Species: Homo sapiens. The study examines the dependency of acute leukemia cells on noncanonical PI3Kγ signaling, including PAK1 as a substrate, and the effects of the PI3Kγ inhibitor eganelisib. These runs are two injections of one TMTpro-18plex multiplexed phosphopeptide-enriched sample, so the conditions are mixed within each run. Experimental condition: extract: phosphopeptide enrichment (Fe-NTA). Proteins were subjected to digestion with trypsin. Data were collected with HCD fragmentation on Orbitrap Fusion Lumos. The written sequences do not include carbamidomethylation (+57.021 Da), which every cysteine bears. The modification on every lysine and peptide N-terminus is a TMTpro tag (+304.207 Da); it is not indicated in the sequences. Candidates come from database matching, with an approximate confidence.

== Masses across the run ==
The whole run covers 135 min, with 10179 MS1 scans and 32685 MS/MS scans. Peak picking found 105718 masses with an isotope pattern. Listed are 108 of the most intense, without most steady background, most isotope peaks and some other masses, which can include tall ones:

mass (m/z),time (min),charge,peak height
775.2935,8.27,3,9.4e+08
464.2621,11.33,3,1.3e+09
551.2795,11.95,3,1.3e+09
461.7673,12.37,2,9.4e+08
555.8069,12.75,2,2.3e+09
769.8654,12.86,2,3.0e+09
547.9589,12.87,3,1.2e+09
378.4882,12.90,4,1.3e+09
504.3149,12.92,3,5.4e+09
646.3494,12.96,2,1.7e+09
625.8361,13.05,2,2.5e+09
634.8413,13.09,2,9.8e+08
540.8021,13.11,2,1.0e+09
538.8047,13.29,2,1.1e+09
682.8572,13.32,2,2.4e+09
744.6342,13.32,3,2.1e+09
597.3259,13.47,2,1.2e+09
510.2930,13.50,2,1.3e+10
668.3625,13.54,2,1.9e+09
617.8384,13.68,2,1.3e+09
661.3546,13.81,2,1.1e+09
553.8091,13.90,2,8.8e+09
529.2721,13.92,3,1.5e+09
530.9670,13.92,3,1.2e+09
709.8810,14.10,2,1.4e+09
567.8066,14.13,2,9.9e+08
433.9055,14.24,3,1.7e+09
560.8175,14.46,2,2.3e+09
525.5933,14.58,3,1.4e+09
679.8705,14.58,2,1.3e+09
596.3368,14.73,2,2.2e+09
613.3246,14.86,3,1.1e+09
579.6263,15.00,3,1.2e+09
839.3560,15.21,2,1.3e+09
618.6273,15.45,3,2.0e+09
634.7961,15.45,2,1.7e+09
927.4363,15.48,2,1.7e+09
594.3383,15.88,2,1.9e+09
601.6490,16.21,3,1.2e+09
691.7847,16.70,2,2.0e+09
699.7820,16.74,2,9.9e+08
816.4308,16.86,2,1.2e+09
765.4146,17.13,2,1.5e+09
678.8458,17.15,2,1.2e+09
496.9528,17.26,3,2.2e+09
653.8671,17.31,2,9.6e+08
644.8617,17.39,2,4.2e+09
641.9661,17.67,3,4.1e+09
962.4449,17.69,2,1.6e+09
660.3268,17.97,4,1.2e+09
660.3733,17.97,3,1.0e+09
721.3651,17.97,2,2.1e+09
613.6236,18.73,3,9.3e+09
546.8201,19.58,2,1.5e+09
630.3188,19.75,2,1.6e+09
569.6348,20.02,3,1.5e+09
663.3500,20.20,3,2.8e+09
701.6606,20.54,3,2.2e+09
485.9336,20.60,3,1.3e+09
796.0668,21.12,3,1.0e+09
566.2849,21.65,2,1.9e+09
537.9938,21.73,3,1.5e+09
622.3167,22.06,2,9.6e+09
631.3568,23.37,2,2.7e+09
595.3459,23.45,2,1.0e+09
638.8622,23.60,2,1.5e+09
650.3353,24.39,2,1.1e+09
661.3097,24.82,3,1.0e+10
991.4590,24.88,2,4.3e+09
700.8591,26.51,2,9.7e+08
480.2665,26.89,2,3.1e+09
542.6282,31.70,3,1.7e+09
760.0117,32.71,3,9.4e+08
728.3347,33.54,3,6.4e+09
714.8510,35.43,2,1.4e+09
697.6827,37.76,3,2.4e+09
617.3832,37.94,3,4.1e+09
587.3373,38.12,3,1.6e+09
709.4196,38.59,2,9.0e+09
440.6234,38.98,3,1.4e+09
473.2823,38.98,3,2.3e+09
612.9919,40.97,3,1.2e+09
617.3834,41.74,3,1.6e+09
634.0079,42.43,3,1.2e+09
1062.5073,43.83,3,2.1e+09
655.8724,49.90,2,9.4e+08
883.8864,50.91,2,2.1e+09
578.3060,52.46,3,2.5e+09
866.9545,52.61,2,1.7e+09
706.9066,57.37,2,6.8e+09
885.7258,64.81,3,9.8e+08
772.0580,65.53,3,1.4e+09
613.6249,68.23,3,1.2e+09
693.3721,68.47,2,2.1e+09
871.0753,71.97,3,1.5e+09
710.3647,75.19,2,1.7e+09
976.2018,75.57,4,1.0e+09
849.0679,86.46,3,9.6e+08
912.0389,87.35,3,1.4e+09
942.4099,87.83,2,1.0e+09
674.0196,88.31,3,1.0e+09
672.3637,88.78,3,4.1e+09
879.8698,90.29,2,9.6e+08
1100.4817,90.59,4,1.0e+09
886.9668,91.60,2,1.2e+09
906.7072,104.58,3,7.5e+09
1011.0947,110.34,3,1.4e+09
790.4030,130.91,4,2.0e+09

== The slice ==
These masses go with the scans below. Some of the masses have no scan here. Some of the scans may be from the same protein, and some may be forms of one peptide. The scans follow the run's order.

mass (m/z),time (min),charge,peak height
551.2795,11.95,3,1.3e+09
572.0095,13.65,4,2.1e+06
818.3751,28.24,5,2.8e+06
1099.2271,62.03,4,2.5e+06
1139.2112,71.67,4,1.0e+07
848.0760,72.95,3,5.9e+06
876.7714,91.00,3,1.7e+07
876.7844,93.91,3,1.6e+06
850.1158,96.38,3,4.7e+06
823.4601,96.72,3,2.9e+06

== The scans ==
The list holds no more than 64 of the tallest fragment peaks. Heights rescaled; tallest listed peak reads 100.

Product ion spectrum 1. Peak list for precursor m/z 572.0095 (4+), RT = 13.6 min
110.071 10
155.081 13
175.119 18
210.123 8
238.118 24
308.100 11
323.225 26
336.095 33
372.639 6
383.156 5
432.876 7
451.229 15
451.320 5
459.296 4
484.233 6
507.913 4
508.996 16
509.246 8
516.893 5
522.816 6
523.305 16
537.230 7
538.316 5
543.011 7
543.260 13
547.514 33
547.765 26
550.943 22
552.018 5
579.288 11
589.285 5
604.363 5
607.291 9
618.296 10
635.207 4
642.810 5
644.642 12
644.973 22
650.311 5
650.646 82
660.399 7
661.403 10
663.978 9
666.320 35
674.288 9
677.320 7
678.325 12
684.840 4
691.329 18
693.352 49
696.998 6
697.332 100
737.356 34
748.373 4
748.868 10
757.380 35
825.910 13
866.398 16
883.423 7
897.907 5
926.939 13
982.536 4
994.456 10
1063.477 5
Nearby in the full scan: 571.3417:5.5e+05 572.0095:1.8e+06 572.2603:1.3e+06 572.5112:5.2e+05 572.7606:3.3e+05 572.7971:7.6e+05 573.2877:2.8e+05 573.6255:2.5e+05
Candidates:
* PGTPSDHQS(+79.97)QEASQFER [35%]
* PGT(+79.97)PSDHQSQEASQFER [30%]
* PGTPS(+79.97)DHQSQEASQFER [30%]
Same sequence; the site is what is uncertain.
Labelled peaks (first sequence):
* 175.12 = y1
* 451.23 = y3
* 579.29 = y4
* 666.32 = y5
* 737.36 = y6
* 866.40 = y7
* 994.46 = y8
* 1063.48 = y9-H3PO4
* 547.51 = p-H3PO4++++
* 110.07 = H immonium
* 547.77 = p-H3PO4++++ 13C

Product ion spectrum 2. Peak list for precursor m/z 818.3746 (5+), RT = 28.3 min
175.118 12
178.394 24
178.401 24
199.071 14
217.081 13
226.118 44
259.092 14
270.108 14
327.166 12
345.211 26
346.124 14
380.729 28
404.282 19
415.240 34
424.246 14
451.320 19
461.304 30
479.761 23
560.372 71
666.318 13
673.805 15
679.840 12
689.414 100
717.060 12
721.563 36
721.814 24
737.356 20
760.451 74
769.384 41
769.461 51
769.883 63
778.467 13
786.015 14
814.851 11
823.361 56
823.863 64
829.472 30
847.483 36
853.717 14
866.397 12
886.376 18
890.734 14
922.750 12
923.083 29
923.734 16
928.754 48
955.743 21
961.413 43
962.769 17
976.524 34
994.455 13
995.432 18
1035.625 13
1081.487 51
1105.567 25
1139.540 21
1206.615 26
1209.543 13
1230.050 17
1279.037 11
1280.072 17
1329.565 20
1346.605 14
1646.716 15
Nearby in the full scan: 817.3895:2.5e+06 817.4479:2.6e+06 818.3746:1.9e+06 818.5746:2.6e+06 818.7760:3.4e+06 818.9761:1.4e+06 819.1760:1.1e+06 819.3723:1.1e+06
Candidates:
* VGVEASEETPQTSSSSARPGT(+79.97)PSDHQSQEASQFER [25%]
* VGVEASEETPQTS(+79.97)SSSARPGTPSDHQSQEASQFER [20%]
* VGVEASEETPQTSS(+79.97)SSARPGTPSDHQSQEASQFER [15%]
* VGVEASEETPQTSSS(+79.97)SARPGTPSDHQSQEASQFER [15%]
Same sequence; the site is what is uncertain.
Labelled peaks (first sequence):
* 175.12 = y1
* 226.12 = y3++
* 666.32 = y5
* 737.36 = y6
* 866.40 = y7
* 994.46 = y8
* 1081.49 = y9
* 1209.54 = y10
* 1346.61 = y11
* 673.81 = y11++
* 823.36 = y14++
* 886.38 = y24+++
* 961.41 = y26+++
* 404.28 = b1
* 461.30 = b2
* 560.37 = b3
* 689.41 = b4
* 760.45 = b5
* 847.48 = b6
* 976.52 = b7
* 1105.57 = b8
* 1206.62 = b9
* 814.85 = y14-NH3++
* 1280.07 = y24-H3PO4++
* 829.47 = b6-H2O
* 199.07 = int(SE-H2O)
* 217.08 = int(SE)
* 259.09 = int(EE)
* 327.17 = int(TPQ)
* 346.12 = int(SEE)
* 823.86 = y14++ 13C

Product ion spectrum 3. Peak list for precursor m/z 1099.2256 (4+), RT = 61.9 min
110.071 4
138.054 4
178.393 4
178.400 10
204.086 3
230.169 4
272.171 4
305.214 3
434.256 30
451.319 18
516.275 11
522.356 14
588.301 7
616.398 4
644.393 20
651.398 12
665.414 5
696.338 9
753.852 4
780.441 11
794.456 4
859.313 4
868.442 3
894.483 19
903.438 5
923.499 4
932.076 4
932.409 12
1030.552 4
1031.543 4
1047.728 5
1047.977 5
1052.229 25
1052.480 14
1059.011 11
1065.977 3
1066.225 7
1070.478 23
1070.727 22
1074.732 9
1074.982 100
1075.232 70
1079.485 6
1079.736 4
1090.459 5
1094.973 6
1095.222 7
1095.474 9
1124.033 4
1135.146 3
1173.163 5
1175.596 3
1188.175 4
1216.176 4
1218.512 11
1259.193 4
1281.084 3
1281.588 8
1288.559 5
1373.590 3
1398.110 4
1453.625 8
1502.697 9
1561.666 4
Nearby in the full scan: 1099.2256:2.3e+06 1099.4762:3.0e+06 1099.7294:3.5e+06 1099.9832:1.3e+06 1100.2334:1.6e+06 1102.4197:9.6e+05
Candidates:
* EPIPEEQEMDFRPVDEGEECS(+79.97)DSEGSHNEEAK [95%]
Labelled peaks:
* 451.32 = y1
* 522.36 = y2
* 651.40 = y3
* 780.44 = y4
* 894.48 = y5
* 1031.54 = y6
* 516.28 = y6++
* 1175.60 = y8
* 588.30 = y8++
* 696.34 = y10++
* 753.85 = y11++
* 434.26 = b1
* 644.39 = b3
* 1502.70 = b10
* 903.44 = b12++
* 1059.01 = b15++
* 1281.08 = b19++
* 1090.46 = y17-H3PO4++
* 616.40 = a3
* 1074.73 = p-H3PO4++++
* 1094.97 = p-NH3++++
* 110.07 = H immonium
* 305.21 = cleaved tag
* 1095.22 = p-NH3++++ 13C
* 1095.47 = p-NH3++++ 13C2
* 1281.59 = b19++ 13C

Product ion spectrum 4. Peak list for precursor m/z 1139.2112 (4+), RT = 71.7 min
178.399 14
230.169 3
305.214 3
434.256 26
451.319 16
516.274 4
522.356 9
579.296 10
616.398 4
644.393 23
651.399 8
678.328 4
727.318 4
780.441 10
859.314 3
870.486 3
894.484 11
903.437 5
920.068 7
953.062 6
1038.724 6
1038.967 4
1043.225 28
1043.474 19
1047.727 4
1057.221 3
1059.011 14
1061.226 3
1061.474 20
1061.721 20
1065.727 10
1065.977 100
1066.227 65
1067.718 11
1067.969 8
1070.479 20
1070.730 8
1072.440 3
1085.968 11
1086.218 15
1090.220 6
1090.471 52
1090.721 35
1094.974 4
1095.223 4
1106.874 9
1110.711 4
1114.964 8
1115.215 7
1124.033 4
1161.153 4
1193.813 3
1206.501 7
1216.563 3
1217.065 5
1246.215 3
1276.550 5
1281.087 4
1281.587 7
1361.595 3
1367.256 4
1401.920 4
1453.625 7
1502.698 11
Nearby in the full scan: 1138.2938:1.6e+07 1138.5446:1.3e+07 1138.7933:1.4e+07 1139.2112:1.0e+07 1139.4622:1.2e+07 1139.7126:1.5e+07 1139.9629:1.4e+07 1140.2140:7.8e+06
Against scan 3, this peptide measures about 159.94 Da heavier. Shared peaks include that scan's b15++, b19++, y1, y2, y3, y4, y5 and y6++.
Candidates:
* EPIPEEQEMDFRPVDEGEECS(+79.97)DS(+79.97)EGS(+79.97)HNEEAK [95%]
Labelled peaks:
* 451.32 = y1
* 522.36 = y2
* 651.40 = y3
* 780.44 = y4
* 894.48 = y5
* 516.27 = y6++
* 434.26 = b1
* 644.39 = b3
* 870.49 = b5
* 1502.70 = b10
* 903.44 = b12++
* 1059.01 = b15++
* 1216.56 = b18++
* 1281.09 = b19++
* 579.30 = y8-H3PO4++
* 1453.63 = y10-H3PO4
* 727.32 = y10-H3PO4++
* 616.40 = a3
* 305.21 = cleaved tag
* 1217.07 = b18++ 13C
* 1281.59 = b19++ 13C

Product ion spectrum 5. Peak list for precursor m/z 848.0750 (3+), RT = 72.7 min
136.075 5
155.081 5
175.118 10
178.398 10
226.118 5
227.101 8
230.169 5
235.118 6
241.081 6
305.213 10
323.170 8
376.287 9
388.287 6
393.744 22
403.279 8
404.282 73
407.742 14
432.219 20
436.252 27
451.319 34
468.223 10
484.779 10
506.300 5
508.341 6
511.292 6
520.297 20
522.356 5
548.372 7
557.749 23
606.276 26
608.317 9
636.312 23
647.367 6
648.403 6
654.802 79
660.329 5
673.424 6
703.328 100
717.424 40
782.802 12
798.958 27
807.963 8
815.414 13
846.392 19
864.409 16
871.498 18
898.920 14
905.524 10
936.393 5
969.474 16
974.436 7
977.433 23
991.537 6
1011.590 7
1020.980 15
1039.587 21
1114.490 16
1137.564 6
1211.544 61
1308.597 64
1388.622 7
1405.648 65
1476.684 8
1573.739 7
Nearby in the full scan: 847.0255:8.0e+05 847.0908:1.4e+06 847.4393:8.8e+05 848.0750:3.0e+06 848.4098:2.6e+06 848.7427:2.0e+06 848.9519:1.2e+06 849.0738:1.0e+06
Candidates:
* VPFS(+79.97)PGPAPPPHMGELDQER [99%]
Labelled peaks:
* 175.12 = y1
* 432.22 = y3
* 660.33 = y5
* 846.39 = y7
* 977.43 = y8
* 1114.49 = y9
* 557.75 = y9++
* 1211.54 = y10
* 606.28 = y10++
* 1308.60 = y11
* 654.80 = y11++
* 1405.65 = y12
* 703.33 = y12++
* 1476.68 = y13
* 1573.74 = y14
* 864.41 = y16++
* 404.28 = b1
* 648.40 = b3
* 969.47 = b6
* 1137.56 = b8
* 1388.62 = y12-NH3
* 898.92 = y17-H3PO4++
* 1020.98 = y19-H3PO4++
* 717.42 = b4-H3PO4
* 871.50 = b6-H3PO4
* 1039.59 = b8-H3PO4
* 376.29 = a1
* 155.08 = int(PG)
* 226.12 = int(GPA)
* 235.12 = int(PH)
* 323.17 = int(PGPA)
* 305.21 = cleaved tag

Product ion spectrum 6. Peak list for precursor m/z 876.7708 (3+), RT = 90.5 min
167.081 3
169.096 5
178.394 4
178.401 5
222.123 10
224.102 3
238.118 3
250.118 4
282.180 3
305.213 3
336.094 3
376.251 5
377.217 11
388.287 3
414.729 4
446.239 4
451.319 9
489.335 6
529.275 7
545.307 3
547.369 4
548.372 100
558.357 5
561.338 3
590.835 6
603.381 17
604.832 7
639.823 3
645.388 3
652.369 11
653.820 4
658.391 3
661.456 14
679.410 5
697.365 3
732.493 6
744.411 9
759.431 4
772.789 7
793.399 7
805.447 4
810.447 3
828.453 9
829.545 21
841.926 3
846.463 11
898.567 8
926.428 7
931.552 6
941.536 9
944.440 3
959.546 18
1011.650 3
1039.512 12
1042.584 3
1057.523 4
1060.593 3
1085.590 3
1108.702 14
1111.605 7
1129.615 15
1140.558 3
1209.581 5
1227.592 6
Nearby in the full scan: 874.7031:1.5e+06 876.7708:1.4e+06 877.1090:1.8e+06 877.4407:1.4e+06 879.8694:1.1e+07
Candidates:
* ALS(+79.97)SGGSITS(+79.97)PPLS(+79.97)PALPK [80%]
* ALSS(+79.97)GGSITS(+79.97)PPLS(+79.97)PALPK [20%]
Same sequence; the site is what is uncertain.
Labelled peaks (first sequence):
* 451.32 = y1
* 548.37 = y2
* 661.46 = y3
* 732.49 = y4
* 829.55 = y5
* 652.37 = y9++
* 376.25 = b1
* 489.34 = b2
* 944.44 = b7
* 1057.52 = b8
* 898.57 = y6-H3PO4
* 1011.65 = y7-H3PO4
* 1108.70 = y8-H3PO4
* 603.38 = y9-H3PO4++
* 558.36 = b3-H3PO4
* 645.39 = b4-H3PO4
* 759.43 = b6-H3PO4
* 846.46 = b7-H3PO4
* 926.43 = b7-H2O
* 959.55 = b8-H3PO4
* 1039.51 = b8-H2O
* 1060.59 = b9-H3PO4
* 1140.56 = b9-H2O
* 1227.59 = b10-H3PO4
* 169.10 = int(PA)
* 282.18 = int(PAL)
* 336.09 = int(S(+79.97)PA)
* 305.21 = cleaved tag

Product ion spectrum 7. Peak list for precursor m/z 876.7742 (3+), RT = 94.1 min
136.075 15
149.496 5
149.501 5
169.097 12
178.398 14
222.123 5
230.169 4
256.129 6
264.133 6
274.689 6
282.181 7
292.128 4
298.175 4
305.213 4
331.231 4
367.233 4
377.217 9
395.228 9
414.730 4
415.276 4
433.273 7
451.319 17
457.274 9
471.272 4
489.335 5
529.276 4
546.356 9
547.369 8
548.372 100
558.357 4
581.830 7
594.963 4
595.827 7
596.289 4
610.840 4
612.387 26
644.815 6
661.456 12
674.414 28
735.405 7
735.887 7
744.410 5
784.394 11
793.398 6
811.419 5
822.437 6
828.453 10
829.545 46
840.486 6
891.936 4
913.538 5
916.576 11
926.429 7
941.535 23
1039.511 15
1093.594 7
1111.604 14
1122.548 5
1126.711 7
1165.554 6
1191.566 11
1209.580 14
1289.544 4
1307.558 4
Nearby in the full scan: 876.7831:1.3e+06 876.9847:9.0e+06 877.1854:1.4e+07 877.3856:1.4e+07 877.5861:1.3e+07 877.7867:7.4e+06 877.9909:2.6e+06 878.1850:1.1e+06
Candidates:
* ALS(+79.97)SGGS(+79.97)ITS(+79.97)PPLSPALPK [40%]
* ALS(+79.97)S(+79.97)GGSITS(+79.97)PPLSPALPK [35%]
* ALSS(+79.97)GGS(+79.97)ITS(+79.97)PPLSPALPK [15%]
Same sequence; the site is what is uncertain.
Labelled peaks (first sequence):
* 451.32 = y1
* 548.37 = y2
* 274.69 = y2++
* 661.46 = y3
* 331.23 = y3++
* 829.55 = y5
* 415.28 = y5++
* 916.58 = y6
* 1126.71 = y8
* 612.39 = y9++
* 489.34 = b2
* 558.36 = b3-H3PO4
* 926.43 = b7-H3PO4
* 1039.51 = b8-H3PO4
* 1307.56 = b10-H3PO4
* 169.10 = int(PA)
* 256.13 = int(SPA)
* 282.18 = int(PAL)
* 298.18 = int(PLS)
* 395.23 = int(PPLS)
* 305.21 = cleaved tag

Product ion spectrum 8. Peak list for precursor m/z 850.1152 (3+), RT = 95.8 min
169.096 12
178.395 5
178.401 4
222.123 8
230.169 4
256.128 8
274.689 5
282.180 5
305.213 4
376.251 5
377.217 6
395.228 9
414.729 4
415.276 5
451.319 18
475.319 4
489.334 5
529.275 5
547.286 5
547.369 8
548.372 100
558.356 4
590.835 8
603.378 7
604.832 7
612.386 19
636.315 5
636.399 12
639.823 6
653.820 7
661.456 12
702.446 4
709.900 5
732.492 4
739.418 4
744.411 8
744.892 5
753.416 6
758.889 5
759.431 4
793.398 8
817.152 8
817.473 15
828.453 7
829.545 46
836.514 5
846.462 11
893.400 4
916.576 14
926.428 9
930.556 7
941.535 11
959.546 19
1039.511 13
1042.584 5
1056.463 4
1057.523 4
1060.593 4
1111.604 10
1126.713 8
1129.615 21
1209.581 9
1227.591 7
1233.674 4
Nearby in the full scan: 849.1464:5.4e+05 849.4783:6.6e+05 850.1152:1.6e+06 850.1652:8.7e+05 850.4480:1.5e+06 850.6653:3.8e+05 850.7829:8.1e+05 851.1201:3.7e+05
Candidates:
* ALS(+79.97)SGGSITS(+79.97)PPLSPALPK [60%]
* ALSS(+79.97)GGSITS(+79.97)PPLSPALPK [30%]
* ALSSGGS(+79.97)ITS(+79.97)PPLSPALPK [5%]
Same sequence; the site is what is uncertain.
Labelled peaks (first sequence):
* 451.32 = y1
* 548.37 = y2
* 274.69 = y2++
* 661.46 = y3
* 732.49 = y4
* 829.55 = y5
* 415.28 = y5++
* 916.58 = y6
* 1126.71 = y8
* 612.39 = y9++
* 846.46 = y13++
* 376.25 = b1
* 489.33 = b2
* 1057.52 = b8
* 603.38 = y9-H2O++
* 558.36 = b3-H3PO4
* 759.43 = b6-H3PO4
* 926.43 = b7-H2O
* 959.55 = b8-H3PO4
* 1039.51 = b8-H2O
* 1060.59 = b9-H3PO4
* 1227.59 = b10-H3PO4
* 169.10 = int(PA)
* 256.13 = int(SPA)
* 282.18 = int(PAL)
* 395.23 = int(PPLS)
* 305.21 = cleaved tag

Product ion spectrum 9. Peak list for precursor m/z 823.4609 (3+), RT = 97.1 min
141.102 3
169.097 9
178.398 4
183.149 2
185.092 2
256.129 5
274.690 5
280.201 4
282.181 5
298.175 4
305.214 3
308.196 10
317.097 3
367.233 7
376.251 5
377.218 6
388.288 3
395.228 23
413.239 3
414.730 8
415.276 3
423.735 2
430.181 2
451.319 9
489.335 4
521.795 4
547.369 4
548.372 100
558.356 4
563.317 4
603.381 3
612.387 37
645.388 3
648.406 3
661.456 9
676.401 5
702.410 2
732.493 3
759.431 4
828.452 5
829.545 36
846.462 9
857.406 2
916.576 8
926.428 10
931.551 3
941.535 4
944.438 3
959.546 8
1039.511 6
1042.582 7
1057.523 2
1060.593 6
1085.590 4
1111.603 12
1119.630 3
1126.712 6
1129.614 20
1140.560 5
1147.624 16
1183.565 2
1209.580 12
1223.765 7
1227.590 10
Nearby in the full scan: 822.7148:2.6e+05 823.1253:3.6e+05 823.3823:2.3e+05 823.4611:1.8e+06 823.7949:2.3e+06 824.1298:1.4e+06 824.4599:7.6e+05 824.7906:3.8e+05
Candidates:
* ALS(+79.97)SGGSITSPPLSPALPK [75%]
* ALSS(+79.97)GGSITSPPLSPALPK [25%]
Same sequence; the site is what is uncertain.
Labelled peaks (first sequence):
* 451.32 = y1
* 548.37 = y2
* 274.69 = y2++
* 661.46 = y3
* 732.49 = y4
* 829.55 = y5
* 415.28 = y5++
* 916.58 = y6
* 1126.71 = y8
* 1223.77 = y9
* 612.39 = y9++
* 376.25 = b1
* 489.34 = b2
* 857.41 = b6
* 944.44 = b7
* 1057.52 = b8
* 603.38 = y9-H2O++
* 941.54 = y17-H3PO4++
* 558.36 = b3-H3PO4
* 645.39 = b4-H3PO4
* 702.41 = b5-H3PO4
* 759.43 = b6-H3PO4
* 846.46 = b7-H3PO4
* 926.43 = b7-H2O
* 959.55 = b8-H3PO4
* 1039.51 = b8-H2O
* 1060.59 = b9-H3PO4
* 1140.56 = b9-H2O
* 1147.62 = b10-H3PO4
* 1227.59 = b10-H2O
* 141.10 = int(PA-CO)
* 169.10 = int(PA)
* 185.09 = int(SP)
* 256.13 = int(SPA)
* 282.18 = int(PAL)
* 298.18 = int(PLS)
* 308.20 = int(PPL)
* 395.23 = int(SPPL)
* 563.32 = int(PPLSPA)
* 305.21 = cleaved tag

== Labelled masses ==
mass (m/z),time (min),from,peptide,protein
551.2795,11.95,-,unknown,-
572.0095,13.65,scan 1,PGTPSDHQS(+79.97)QEASQFER (site uncertain),GIGYF2
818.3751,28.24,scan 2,VGVEASEETPQTSSSSARPGT(+79.97)PSDHQSQEASQFER (only a guess),"GIGYF2, if the peptide is right"
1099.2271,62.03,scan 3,EPIPEEQEMDFRPVDEGEECS(+79.97)DSEGSHNEEAK,GIGYF2
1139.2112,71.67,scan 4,EPIPEEQEMDFRPVDEGEECS(+79.97)DS(+79.97)EGS(+79.97)HNEEAK,GIGYF2
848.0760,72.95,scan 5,VPFS(+79.97)PGPAPPPHMGELDQER,GIGYF2
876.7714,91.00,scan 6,ALS(+79.97)SGGSITS(+79.97)PPLS(+79.97)PALPK (site uncertain),GIGYF2
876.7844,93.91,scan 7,ALS(+79.97)SGGS(+79.97)ITS(+79.97)PPLSPALPK (site uncertain),GIGYF2
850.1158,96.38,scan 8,ALS(+79.97)SGGSITS(+79.97)PPLSPALPK (site uncertain),GIGYF2
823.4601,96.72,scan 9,ALS(+79.97)SGGSITSPPLSPALPK (site uncertain),GIGYF2

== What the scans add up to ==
- Scans 1, 3, 4, 5, 6, 7, 8 and 9: 4 peptides of GRB10-interacting GYF protein 2 (GIGYF2, Q6Y7W6). These scans cover residues 17-35, 315-346, 380-396 and 590-609 of its 1299 residues. Scan 2 may belong here too.